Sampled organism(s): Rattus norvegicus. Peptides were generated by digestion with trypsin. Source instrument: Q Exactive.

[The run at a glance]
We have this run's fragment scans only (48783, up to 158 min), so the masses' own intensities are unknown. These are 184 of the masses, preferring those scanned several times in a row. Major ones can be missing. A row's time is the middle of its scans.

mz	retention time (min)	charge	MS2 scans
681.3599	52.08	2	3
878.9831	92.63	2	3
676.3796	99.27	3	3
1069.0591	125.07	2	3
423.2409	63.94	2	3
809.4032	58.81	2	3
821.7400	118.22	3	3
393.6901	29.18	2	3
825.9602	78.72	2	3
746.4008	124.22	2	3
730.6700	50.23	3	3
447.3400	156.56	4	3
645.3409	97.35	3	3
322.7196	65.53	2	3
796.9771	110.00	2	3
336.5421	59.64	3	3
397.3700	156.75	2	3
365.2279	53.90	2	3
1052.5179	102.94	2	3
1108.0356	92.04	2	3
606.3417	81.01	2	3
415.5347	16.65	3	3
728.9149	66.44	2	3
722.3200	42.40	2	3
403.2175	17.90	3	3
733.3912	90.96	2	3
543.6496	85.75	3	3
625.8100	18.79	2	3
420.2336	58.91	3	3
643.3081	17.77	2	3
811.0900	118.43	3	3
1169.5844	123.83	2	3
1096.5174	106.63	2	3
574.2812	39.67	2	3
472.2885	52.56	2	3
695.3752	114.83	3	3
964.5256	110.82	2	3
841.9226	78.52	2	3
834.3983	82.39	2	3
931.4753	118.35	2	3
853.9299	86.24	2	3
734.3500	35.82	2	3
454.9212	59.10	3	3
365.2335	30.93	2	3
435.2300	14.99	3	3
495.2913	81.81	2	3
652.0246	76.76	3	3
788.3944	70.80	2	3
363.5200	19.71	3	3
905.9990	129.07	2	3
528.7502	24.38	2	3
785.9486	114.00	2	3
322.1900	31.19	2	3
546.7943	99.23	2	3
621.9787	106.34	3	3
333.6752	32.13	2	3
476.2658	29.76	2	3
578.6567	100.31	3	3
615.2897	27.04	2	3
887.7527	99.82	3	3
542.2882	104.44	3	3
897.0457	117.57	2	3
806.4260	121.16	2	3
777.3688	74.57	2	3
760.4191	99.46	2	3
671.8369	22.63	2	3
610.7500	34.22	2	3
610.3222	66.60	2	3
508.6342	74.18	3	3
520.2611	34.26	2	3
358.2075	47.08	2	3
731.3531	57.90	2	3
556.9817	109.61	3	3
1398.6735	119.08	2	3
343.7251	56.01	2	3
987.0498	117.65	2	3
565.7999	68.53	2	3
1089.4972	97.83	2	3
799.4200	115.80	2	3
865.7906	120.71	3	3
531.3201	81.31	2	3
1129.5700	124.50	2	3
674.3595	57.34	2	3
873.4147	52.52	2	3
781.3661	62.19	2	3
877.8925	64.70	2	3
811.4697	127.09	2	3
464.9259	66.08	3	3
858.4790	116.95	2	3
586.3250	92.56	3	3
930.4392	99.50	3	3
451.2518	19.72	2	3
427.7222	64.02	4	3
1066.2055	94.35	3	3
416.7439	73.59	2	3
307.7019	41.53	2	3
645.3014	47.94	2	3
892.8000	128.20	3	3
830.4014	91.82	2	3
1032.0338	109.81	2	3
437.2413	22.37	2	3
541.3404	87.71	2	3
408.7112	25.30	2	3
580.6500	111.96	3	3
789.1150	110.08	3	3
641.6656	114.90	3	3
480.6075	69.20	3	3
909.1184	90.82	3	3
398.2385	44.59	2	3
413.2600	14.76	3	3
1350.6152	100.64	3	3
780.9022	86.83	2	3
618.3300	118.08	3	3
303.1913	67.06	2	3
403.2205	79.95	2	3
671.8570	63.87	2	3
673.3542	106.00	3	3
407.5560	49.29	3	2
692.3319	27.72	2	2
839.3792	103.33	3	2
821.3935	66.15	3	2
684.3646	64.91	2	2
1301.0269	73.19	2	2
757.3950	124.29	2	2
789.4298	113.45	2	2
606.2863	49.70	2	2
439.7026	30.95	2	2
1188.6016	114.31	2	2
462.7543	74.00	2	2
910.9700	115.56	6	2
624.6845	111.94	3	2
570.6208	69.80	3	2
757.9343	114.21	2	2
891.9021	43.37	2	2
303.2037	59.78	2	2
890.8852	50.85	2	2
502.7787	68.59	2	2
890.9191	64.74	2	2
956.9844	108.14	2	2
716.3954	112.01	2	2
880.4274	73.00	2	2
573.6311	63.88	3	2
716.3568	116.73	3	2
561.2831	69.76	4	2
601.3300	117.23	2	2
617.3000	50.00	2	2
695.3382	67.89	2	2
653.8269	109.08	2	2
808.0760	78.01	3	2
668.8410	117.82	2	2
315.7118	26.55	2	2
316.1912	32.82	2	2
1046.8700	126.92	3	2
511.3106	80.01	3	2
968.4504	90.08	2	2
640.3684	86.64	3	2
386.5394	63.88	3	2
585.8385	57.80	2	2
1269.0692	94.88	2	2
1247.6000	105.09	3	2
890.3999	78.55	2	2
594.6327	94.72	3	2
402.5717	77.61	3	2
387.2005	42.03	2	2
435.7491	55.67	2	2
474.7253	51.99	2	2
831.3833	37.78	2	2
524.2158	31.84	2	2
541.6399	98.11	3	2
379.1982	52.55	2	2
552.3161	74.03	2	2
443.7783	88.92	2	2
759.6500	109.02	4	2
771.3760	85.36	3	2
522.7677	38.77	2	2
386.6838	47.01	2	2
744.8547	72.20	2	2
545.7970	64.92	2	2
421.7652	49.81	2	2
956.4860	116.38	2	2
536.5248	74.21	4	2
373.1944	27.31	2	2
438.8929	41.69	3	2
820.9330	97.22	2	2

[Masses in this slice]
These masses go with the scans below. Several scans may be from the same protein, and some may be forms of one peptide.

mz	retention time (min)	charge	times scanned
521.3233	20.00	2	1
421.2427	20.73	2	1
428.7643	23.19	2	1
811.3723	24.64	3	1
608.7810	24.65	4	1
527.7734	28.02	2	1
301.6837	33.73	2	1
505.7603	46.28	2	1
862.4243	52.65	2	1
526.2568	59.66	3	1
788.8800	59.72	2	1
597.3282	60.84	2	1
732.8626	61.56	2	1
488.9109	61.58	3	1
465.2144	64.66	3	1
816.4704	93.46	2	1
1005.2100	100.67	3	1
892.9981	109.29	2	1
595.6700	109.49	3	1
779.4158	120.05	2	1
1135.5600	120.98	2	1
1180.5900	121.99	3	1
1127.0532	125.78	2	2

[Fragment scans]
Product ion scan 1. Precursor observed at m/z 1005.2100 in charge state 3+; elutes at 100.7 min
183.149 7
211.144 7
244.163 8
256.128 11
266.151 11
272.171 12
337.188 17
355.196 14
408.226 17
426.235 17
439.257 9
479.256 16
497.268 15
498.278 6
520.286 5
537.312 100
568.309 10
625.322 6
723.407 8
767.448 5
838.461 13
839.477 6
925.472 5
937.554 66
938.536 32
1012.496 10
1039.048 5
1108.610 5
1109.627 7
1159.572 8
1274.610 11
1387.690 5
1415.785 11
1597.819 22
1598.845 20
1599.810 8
Labelled peaks: no assignments
Interpretation: unknown
Several fragments fit a peptide of similar m/z: KPAAGLSAAAVPPAAAAPLLDFSSDSVPPAPR, 3+, precursor 1004.87. Ions: 272.171 y(2), 537.312 y(5), 925.472 y(9), 1159.572 y(11), 1274.610 y(12), 1387.690 y(13), 1597.819 y(15)

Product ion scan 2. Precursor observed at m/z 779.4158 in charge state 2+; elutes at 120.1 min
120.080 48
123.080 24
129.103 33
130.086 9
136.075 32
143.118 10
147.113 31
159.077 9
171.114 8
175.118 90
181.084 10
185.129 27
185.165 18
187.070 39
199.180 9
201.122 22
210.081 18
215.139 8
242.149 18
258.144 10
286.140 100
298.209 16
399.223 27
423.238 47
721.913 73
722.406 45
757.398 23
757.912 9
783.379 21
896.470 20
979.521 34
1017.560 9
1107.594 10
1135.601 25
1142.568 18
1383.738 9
Labelled peaks: 175.118 y(1), 423.238 y(3), 721.913 y(12)(2+), 187.070 b(2), 286.140 b(3), 399.223 b(4), 1135.601 b(10), 1383.738 b(12), 979.521 y(8)-NH3, 1142.568 y(9)-NH3, 159.077 a(2), 258.144 a(3), 143.118 int. AV-CO, 171.114 int. AV, 120.080 Imm-F, 136.075 Imm-Y
Interpretation: DAVIYPILVEFTR with a sodium ion in place of a proton (+21.982 Da) (unlocalised) 90%

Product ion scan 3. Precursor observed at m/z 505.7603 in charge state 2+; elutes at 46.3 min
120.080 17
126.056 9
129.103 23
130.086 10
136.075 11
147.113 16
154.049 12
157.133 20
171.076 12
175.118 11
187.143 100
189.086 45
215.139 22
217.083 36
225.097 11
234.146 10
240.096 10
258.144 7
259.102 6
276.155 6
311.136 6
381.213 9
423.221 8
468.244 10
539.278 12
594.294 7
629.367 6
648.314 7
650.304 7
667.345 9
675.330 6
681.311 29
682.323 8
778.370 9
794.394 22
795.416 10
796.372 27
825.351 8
Labelled peaks: 147.113 y(1), 234.146 y(2), 381.213 y(3), 468.244 y(4), 539.278 y(5), 667.345 y(6), 796.372 y(7), 215.139 b(2), 129.103 y(1)-H2O, 130.086 y(1)-NH3, 650.304 y(6)-NH3, 778.370 y(7)-H2O, 187.143 a(2), 120.080 Imm-F
Interpretation: TLEQASFSK 99%

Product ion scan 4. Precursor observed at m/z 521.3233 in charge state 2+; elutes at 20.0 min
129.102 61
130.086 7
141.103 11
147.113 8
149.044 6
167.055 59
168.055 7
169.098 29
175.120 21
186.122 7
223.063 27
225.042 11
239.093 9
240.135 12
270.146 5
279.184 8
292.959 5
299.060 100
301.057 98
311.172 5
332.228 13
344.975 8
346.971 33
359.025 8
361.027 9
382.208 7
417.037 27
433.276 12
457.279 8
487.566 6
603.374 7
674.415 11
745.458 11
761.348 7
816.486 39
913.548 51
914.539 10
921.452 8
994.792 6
Labelled peaks: 147.113 y(1), 332.228 y(2), 433.276 y(3), 603.374 y(5), 674.415 y(6), 745.458 y(7), 816.486 y(8), 913.548 y(9), 457.279 y(9)(2+), 129.102 y(1)-H2O, 130.086 y(1)-NH3, 279.184 b(3)-H2O, 240.135 int. PAA, 311.172 int. PAAA, 382.208 int. PAAAA
Interpretation: KPAAAAVTK(cam)K 90%

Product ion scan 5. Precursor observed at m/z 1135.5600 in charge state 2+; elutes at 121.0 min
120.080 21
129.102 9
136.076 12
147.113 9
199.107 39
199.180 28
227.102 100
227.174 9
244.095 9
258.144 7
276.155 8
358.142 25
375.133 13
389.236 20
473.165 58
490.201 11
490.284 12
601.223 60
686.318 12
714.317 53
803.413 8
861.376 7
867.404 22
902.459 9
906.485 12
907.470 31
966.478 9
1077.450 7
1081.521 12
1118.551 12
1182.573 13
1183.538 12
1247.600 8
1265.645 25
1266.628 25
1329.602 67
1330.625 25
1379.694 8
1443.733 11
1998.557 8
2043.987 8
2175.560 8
Labelled peaks: 147.113 y(1), 276.155 y(2), 389.236 y(3), 490.284 y(4), 867.404 y(7), 966.478 y(8), 1081.521 y(9), 1182.573 y(10), 1329.602 y(11), 227.174 b(2), 129.102 y(1)-H2O, 258.144 y(2)-H2O, 803.413 y(7)-CH4SO, 1118.551 y(10)-CH4SO, 199.180 a(2), 358.142 int. PEM, 375.133 int. MDQ, 473.165 int. PEMD, 601.223 int. PEMDQ, 120.080 Imm-F
Interpretation: LIPEMDQIFTDVEM(ox)TTLEK with an M+1 precursor 98%

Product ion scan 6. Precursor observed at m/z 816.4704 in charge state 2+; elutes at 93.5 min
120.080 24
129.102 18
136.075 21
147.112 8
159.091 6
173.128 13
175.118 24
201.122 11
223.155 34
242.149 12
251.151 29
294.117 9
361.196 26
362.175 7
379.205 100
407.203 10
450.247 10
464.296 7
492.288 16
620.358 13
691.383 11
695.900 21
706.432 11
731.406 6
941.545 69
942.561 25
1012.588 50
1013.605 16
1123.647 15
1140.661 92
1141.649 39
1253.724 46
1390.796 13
Labelled peaks: 175.118 y(1), 731.406 y(6), 941.545 y(8), 1012.588 y(9), 1140.661 y(10), 1253.724 y(11), 1390.796 y(12), 695.900 y(12)(2+), 242.149 b(2), 379.205 b(3), 492.288 b(4), 620.358 b(5), 691.383 b(6), 361.196 b(3)-H2O, 362.175 b(3)-NH3, 464.296 a(4), 173.128 int. LS-CO, 201.122 int. LS, 223.155 int. HI-CO, 251.151 int. HI, 159.091 Imm-W
Interpretation: LQHIQAPLSWALVR 99%

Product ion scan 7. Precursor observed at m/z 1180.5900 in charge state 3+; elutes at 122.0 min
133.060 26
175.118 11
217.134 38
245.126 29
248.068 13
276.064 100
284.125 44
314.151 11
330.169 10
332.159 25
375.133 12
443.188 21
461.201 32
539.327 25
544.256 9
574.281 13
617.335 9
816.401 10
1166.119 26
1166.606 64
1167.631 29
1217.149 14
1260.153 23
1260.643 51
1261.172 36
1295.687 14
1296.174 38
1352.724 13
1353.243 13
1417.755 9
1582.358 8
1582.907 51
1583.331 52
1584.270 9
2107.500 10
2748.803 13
Labelled peaks: 175.118 y(1), 539.327 y(5), 1166.606 y(22)(2+), 1217.149 y(23)(2+), 1260.643 y(24)(2+), 1296.174 y(25)(2+), 1352.724 y(26)(2+), 276.064 b(2), 375.133 b(3), 248.068 a(2), 314.151 int. PFS-H2O, 332.159 int. PFS, 461.201 int. PFSE
Interpretation: DC(cam)VPFSELASTPSGAFFQ(deam)GISFPEISARPPLGR with an M+1 precursor 75%; DC(cam)VPFSELASTPSGAFFQGISFPEISARPPLGR with an M+2 precursor 15%

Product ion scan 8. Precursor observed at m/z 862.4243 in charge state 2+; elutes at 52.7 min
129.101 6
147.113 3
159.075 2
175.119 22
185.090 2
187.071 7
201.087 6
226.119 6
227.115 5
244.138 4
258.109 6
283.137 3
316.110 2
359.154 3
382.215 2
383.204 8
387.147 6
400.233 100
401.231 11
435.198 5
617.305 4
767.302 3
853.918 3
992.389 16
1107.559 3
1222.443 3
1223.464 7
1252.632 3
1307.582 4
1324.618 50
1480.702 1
Labelled peaks: 175.119 y(1), 400.233 y(3), 1107.559 y(9), 1480.702 y(12), 244.138 b(2), 617.305 b(5), 1324.618 b(11), 383.204 y(3)-NH3, 227.115 b(2)-NH3, 1307.582 b(11)-NH3, 853.918 parent-NH3(2+), 226.119 int. PQ, 401.231 int. RFP
Interpretation: SRFPEHELNVDPQR 90%

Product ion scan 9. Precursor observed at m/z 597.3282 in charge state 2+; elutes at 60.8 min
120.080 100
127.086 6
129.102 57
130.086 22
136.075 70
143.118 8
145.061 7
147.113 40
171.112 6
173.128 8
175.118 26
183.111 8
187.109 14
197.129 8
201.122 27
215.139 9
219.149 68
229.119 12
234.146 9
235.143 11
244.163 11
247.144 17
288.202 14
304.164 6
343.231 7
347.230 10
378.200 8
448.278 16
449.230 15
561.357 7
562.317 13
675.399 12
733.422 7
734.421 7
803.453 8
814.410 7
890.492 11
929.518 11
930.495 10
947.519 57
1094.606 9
Labelled peaks: 147.113 y(1), 347.230 y(3), 448.278 y(4), 561.357 y(5), 675.399 y(6), 803.453 y(7), 890.492 y(8), 947.519 y(9), 247.144 b(2), 304.164 b(3), 129.102 y(1)-H2O, 130.086 y(1)-NH3, 929.518 y(9)-H2O, 930.495 y(9)-NH3, 219.149 a(2), 145.061 int. GS, 173.128 int. TV-CO, 183.111 int. TV-H2O, 197.129 int. LT-H2O, 201.122 int. TV, 215.139 int. LT, 120.080 Imm-F
Interpretation: VFGSQNLTTVK 99%

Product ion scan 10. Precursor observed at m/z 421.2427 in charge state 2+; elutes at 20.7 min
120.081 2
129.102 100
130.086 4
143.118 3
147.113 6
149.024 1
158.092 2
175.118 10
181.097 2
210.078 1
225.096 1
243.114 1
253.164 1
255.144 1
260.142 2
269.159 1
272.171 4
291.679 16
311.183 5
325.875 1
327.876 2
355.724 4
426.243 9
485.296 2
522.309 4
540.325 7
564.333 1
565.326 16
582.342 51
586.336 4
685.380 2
Labelled peaks: 175.118 y(1), 272.171 y(2), 485.296 y(4), 582.342 y(5), 291.679 y(5)(2+), 355.724 y(6)(2+), 260.142 b(2), 158.092 y(1)-NH3, 255.144 y(2)-NH3, 565.326 y(5)-NH3, 243.114 b(2)-NH3, 311.183 int. PGR
Interpretation: MKPGRPR 98%

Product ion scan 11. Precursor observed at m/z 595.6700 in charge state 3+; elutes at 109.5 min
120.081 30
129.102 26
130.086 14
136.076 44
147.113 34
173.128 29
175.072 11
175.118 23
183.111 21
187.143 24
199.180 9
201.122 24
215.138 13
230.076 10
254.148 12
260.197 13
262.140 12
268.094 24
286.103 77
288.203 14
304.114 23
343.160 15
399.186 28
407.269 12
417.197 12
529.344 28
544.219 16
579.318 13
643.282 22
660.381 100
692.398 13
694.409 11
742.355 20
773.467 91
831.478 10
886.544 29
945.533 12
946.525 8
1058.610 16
Labelled peaks: 147.113 y(1), 260.197 y(2), 407.269 y(3), 694.409 y(6), 831.478 y(7), 945.533 y(8), 1058.610 y(9), 201.122 b(2), 129.102 y(1)-H2O, 130.086 y(1)-NH3, 183.111 b(2)-H2O, 254.148 b(3)-H2O, 173.128 a(2), 120.081 Imm-F
Interpretation: LSALDNLLNHSSIFLK 90%

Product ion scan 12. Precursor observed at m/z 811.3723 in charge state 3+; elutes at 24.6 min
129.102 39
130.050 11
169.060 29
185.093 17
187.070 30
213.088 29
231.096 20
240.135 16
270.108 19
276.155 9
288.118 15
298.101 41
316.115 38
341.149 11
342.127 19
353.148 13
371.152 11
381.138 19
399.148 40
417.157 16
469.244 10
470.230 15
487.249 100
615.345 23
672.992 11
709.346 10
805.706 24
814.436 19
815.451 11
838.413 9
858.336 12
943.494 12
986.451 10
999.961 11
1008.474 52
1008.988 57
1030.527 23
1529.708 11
Labelled peaks: 276.155 y(2), 487.249 y(4), 615.345 y(5), 814.436 y(7), 943.494 y(8), 1030.527 y(9), 709.346 y(13)(2+), 1008.474 y(18)(2+), 187.070 b(2), 316.115 b(3), 417.157 b(4), 129.102 y(1)-H2O, 469.244 y(4)-H2O, 470.230 y(4)-NH3, 1529.708 y(14)-NH3, 999.961 y(18)-NH3(2+), 169.060 b(2)-H2O, 298.101 b(3)-H2O, 399.148 b(4)-H2O, 288.118 a(3), 805.706 parent-NH3(3+), 185.093 int. PD-CO, 213.088 int. PD, 231.096 int. ET, 342.127 int. PDE
Interpretation: EGETPDEKESGDKSEAQKPNEK 90%

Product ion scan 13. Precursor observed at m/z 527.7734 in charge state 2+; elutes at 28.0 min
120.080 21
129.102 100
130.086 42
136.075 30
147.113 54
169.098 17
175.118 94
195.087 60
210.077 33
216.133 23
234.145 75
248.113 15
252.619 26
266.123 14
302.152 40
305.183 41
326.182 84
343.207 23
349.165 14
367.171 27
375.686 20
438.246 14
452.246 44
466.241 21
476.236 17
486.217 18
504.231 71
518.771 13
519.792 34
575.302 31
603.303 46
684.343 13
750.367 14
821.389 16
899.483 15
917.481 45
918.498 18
Labelled peaks: 147.113 y(1), 234.145 y(2), 305.183 y(3), 452.246 y(4), 917.481 y(9), 195.087 b(2), 266.123 b(3), 367.171 b(4), 504.231 b(5), 252.619 b(5)(2+), 603.303 b(6), 302.152 b(6)(2+), 750.367 b(7), 375.686 b(7)(2+), 821.389 b(8), 129.102 y(1)-H2O, 130.086 y(1)-NH3, 216.133 y(2)-H2O, 899.483 y(9)-H2O, 248.113 b(3)-H2O, 349.165 b(4)-H2O, 486.217 b(5)-H2O, 476.236 a(5), 575.302 a(6), 518.771 parent-H2O(2+), 120.080 Imm-F
Interpretation: HGATHVFASK 99%

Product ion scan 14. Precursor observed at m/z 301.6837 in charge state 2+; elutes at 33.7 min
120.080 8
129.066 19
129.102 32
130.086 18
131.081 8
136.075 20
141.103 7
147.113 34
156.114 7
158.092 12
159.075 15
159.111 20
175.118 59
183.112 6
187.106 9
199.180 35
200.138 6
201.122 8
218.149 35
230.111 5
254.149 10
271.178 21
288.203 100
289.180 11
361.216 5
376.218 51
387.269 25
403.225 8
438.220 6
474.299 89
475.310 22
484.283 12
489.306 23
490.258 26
Labelled peaks: 147.113 y(1), 218.149 y(2), 403.225 y(5), 200.138 b(2), 271.178 b(3), 129.102 y(1)-H2O, 130.086 y(1)-NH3, 201.122 y(2)-NH3, 183.112 b(2)-NH3, 254.149 b(3)-NH3
Interpretation: KAAGGAK 65%; KAAGAGK 15%; other 20%

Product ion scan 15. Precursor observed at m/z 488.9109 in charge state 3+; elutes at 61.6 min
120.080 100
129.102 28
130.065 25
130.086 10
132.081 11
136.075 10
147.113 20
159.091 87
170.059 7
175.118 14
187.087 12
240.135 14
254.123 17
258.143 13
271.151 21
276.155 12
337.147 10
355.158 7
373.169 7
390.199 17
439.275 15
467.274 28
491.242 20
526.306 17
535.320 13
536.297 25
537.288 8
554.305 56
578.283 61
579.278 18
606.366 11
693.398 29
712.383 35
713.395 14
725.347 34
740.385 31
Labelled peaks: 147.113 y(1), 276.155 y(2), 390.199 y(3), 491.242 y(4), 578.283 y(5), 725.347 y(6), 271.151 b(2), 467.274 b(4), 554.305 b(5), 740.385 b(6), 129.102 y(1)-H2O, 130.086 y(1)-NH3, 258.143 y(2)-H2O, 373.169 y(3)-NH3, 187.087 y(3)-NH3(2+), 254.123 b(2)-NH3, 536.297 b(5)-H2O, 439.275 a(4), 120.080 Imm-F, 159.091 Imm-W
Interpretation: NRPVSWFSTNEK 99%

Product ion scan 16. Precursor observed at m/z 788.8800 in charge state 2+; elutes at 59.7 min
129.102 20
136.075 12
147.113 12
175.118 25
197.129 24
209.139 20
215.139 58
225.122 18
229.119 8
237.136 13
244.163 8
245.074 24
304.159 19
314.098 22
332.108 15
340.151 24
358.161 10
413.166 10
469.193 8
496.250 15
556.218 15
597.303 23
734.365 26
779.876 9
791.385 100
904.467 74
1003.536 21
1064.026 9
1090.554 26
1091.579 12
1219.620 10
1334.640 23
Labelled peaks: 175.118 y(1), 496.250 y(4), 597.303 y(5), 734.365 y(6), 791.385 y(7), 904.467 y(8), 1003.536 y(9), 1090.554 y(10), 1219.620 y(11), 1334.640 y(12), 358.161 b(3), 225.122 b(2)-H2O, 340.151 b(3)-H2O, 469.193 b(4)-H2O, 556.218 b(5)-H2O, 215.139 a(2), 779.876 parent-H2O(2+), 229.119 int. ID, 314.098 int. DES-H2O, 332.108 int. DES, 136.075 Imm-Y
Interpretation: EIDESVLGHTGTYR 99%

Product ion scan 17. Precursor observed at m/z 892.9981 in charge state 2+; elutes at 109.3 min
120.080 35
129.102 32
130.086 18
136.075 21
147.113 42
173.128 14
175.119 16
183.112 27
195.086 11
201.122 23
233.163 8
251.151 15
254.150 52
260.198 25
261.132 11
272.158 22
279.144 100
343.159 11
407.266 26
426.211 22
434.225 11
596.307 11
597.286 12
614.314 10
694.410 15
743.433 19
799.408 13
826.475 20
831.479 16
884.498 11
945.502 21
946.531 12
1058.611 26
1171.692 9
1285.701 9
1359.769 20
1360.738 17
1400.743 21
Same neutral mass as scan 11, in a different charge state and at about the same time. Recurring here: scan 11's b(2), y(1), y(2), y(3), y(6), y(7) and y(9).
Labelled peaks: 147.113 y(1), 260.198 y(2), 407.266 y(3), 694.410 y(6), 831.479 y(7), 945.502 y(8), 1058.611 y(9), 1171.692 y(10), 1285.701 y(11), 1400.743 y(12), 201.122 b(2), 272.158 b(3), 614.314 b(6), 129.102 y(1)-H2O, 130.086 y(1)-NH3, 183.112 b(2)-H2O, 254.150 b(3)-H2O, 596.307 b(6)-H2O, 597.286 b(6)-NH3, 1360.738 b(13)-H2O, 173.128 a(2), 884.498 parent-NH3(2+), 343.159 int. LDN, 120.080 Imm-F
Interpretation: LSALDNLLNHSSIFLK 99%

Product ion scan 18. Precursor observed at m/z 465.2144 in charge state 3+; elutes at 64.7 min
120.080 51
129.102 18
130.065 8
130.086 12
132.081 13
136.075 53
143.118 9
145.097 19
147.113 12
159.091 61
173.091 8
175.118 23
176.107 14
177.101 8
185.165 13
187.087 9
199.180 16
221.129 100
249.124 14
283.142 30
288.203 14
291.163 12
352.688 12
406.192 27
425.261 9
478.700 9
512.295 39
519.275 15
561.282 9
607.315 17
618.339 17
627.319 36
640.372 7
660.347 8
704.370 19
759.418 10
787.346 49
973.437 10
Labelled peaks: no assignments
Interpretation: unidentified

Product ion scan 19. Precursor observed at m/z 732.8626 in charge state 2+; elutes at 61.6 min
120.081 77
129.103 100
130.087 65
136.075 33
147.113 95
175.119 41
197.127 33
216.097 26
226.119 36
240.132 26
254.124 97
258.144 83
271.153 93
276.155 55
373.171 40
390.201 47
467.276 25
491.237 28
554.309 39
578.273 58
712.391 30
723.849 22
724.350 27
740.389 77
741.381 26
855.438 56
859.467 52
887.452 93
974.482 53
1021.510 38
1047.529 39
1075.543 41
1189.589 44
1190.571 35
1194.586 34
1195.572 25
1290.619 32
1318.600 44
The same neutral mass as scan 15, in a different charge state and at about the same time. Recurring here: that scan's b(4), b(5), b(6), y(1), y(2), y(3), y(4) and y(5).
Labelled peaks: 147.113 y(1), 276.155 y(2), 390.201 y(3), 491.237 y(4), 578.273 y(5), 1194.586 y(10), 271.153 b(2), 467.276 b(4), 554.309 b(5), 740.389 b(6), 887.452 b(7), 974.482 b(8), 1075.543 b(9), 1189.589 b(10), 1318.600 b(11), 129.103 y(1)-H2O, 130.087 y(1)-NH3, 258.144 y(2)-H2O, 373.171 y(3)-NH3, 254.124 b(2)-NH3, 712.391 a(6), 859.467 a(7), 723.849 parent-H2O(2+), 724.350 parent-NH3(2+), 216.097 int. TN, 120.081 Imm-F
Interpretation: NRPVSWFSTNEK 99%

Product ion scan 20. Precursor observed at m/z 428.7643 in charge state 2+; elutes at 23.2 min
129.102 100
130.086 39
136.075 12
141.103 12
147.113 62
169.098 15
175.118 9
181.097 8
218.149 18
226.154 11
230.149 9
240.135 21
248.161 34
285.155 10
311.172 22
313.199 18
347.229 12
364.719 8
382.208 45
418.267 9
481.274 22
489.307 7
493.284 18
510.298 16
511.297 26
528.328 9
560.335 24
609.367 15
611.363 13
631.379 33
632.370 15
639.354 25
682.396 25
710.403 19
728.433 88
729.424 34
Compared with scan 4, this peptide measures about 185.12 Da lighter. The peaks in common include scan 4's y(1). Moved by the same mass: scan 4's y(3) to 248.161 (y(2) here), y(6) to 489.307 (y(5) here), y(7) to 560.335 (y(6) here), y(8) to 631.379 (y(7) here), y(9) to 728.433 (y(8) here).
Labelled peaks: 147.113 y(1), 248.161 y(2), 347.229 y(3), 418.267 y(4), 489.307 y(5), 560.335 y(6), 631.379 y(7), 728.433 y(8), 364.719 y(8)(2+), 226.154 b(2), 510.298 b(6), 609.367 b(7), 129.102 y(1)-H2O, 130.086 y(1)-NH3, 230.149 y(2)-H2O, 493.284 b(6)-NH3, 141.103 int. PA-CO, 169.098 int. PA, 240.135 int. PAA, 285.155 int. AAAA, 311.172 int. PAAA, 382.208 int. PAAAA, 481.274 int. PAAAAV
Interpretation: KPAAAAVTK 99%

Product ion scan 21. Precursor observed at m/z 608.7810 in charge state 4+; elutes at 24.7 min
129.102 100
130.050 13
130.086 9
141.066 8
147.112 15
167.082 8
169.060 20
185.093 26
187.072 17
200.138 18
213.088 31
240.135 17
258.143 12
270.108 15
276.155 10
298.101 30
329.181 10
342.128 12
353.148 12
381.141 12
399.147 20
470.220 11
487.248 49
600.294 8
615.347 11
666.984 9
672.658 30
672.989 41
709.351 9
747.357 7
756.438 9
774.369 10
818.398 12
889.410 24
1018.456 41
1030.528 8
Same neutral mass as scan 12, in a different charge state and at about the same time. Shared peaks include that scan's b(2), y(2), y(4), y(5), y(9) and y(13)(2+).
Labelled peaks: 147.112 y(1), 276.155 y(2), 487.248 y(4), 615.347 y(5), 1030.528 y(9), 709.351 y(13)(2+), 672.658 y(18)(3+), 187.072 b(2), 129.102 y(1)-H2O, 130.086 y(1)-NH3, 258.143 y(2)-H2O, 470.220 y(4)-NH3, 169.060 b(2)-H2O, 298.101 b(3)-H2O, 399.147 b(4)-H2O, 342.128 int. PDE, 672.989 y(18)(3+) 13C
Interpretation: EGETPDEKESGDKSEAQKPNEK 90%

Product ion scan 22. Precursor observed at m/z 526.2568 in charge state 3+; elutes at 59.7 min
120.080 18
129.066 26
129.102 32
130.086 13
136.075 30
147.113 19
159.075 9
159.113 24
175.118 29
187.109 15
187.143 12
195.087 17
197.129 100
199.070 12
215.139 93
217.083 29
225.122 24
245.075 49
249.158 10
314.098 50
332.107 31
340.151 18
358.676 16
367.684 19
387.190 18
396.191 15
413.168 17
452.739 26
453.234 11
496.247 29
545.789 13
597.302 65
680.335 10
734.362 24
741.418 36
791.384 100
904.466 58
Same neutral mass as scan 16, in a different charge state and at about the same time. The peaks in common include that scan's y(1), y(4), y(5), y(6), y(7) and y(8).
Labelled peaks: 175.118 y(1), 496.247 y(4), 597.302 y(5), 734.362 y(6), 367.684 y(6)(2+), 791.384 y(7), 396.191 y(7)(2+), 904.466 y(8), 452.739 y(8)(2+), 545.789 y(10)(2+), 358.676 y(6)-H2O(2+), 387.190 y(7)-H2O(2+), 225.122 b(2)-H2O, 340.151 b(3)-H2O, 215.139 a(2), 159.075 int. TG, 159.113 int. SV-CO, 187.109 int. SV, 195.087 int. GH, 199.070 int. ES-H2O, 217.083 int. ES, 136.075 Imm-Y
Interpretation: EIDESVLGHTGTYR 99%

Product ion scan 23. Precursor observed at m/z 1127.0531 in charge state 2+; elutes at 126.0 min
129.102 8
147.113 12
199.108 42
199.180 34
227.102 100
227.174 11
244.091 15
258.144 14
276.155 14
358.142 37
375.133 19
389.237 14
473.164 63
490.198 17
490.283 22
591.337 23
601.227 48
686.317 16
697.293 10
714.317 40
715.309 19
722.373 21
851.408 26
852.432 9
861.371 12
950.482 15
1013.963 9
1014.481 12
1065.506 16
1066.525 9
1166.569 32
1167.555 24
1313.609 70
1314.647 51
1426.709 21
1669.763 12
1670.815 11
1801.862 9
Labelled peaks: 147.113 y(1), 276.155 y(2), 389.237 y(3), 490.283 y(4), 591.337 y(5), 722.373 y(6), 851.408 y(7), 950.482 y(8), 1065.506 y(9), 1166.569 y(10), 1313.609 y(11), 1426.709 y(12), 1669.763 y(14), 1013.963 y(17)(2+), 227.174 b(2), 129.102 y(1)-H2O, 258.144 y(2)-H2O, 199.180 a(2), 358.142 int. PEM, 375.133 int. MDQ, 473.164 int. PEMD, 601.227 int. PEMDQ
Interpretation: LIPEMDQIFTDVEMTTLEK 99%

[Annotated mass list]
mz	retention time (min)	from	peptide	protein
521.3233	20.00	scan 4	KPAAAAVTK(cam)K	a variant or close relative of H1-4
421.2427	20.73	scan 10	MKPGRPR	Smarca5
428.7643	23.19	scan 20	KPAAAAVTK	a variant or close relative of H1-4
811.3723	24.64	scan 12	EGETPDEKESGDKSEAQKPNEK	Hyou1
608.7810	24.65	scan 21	EGETPDEKESGDKSEAQKPNEK	Hyou1
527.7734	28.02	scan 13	HGATHVFASK	Smarca5
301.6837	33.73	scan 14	KAAGGAK (uncertain)	H1-4, if the peptide is right
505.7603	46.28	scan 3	TLEQASFSK	Mettl7a
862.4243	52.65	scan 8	SRFPEHELNVDPQR	Hyou1
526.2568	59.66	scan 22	EIDESVLGHTGTYR	Timm44
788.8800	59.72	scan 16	EIDESVLGHTGTYR	Timm44
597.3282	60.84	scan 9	VFGSQNLTTVK	Hyou1
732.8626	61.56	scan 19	NRPVSWFSTNEK	Cd47
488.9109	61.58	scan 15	NRPVSWFSTNEK	Cd47
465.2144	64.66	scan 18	unknown	-
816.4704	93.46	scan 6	LQHIQAPLSWALVR	Mettl7a
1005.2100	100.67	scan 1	unknown	-
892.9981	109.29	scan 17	LSALDNLLNHSSIFLK	Hyou1
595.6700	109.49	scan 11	LSALDNLLNHSSIFLK	Hyou1
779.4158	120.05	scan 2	DAVIYPILVEFTR, carrying a sodium ion in place of a proton (+21.982 Da) at an undetermined site	Hyou1
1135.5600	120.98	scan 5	LIPEMDQIFTDVEM(ox)TTLEK with an M+1 precursor	Hyou1
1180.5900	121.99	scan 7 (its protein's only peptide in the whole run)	DC(cam)VPFSELASTPSGAFFQ(deam)GISFPEISARPPLGR with an M+1 precursor (uncertain)	Tmpo (rests on one peptide)
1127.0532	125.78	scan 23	LIPEMDQIFTDVEMTTLEK	Hyou1

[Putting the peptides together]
- Scans 2, 5, 8, 9, 11, 12, 17, 21 and 23: 6 peptides of Hypoxia up-regulated protein 1 (Hyou1, Q63617). These scans cover residues 118-131, 439-451, 510-520, 648-669, 822-837 and 841-859 of its 999 residues.
- Scans 3 and 6: 2 peptides of Methyltransferase like 7A, isoform CRA_a (Mettl7a, A6KCI6). These scans cover residues 160-168 and 171-184 of its 193 residues.
- Scans 4 and 20: 2 peptides of Histone H1.4 (H1-4, P15865) or of its close relatives. Scan 14 may belong here too.
- Scans 10 and 13: 2 peptides of SWI/SNF related, matrix associated, actin dependent regulator of chromatin, subfamily a, member 5 (Smarca5, A0A8I5ZQQ5). These scans cover residues 119-125 and 655-664 of its 1051 residues.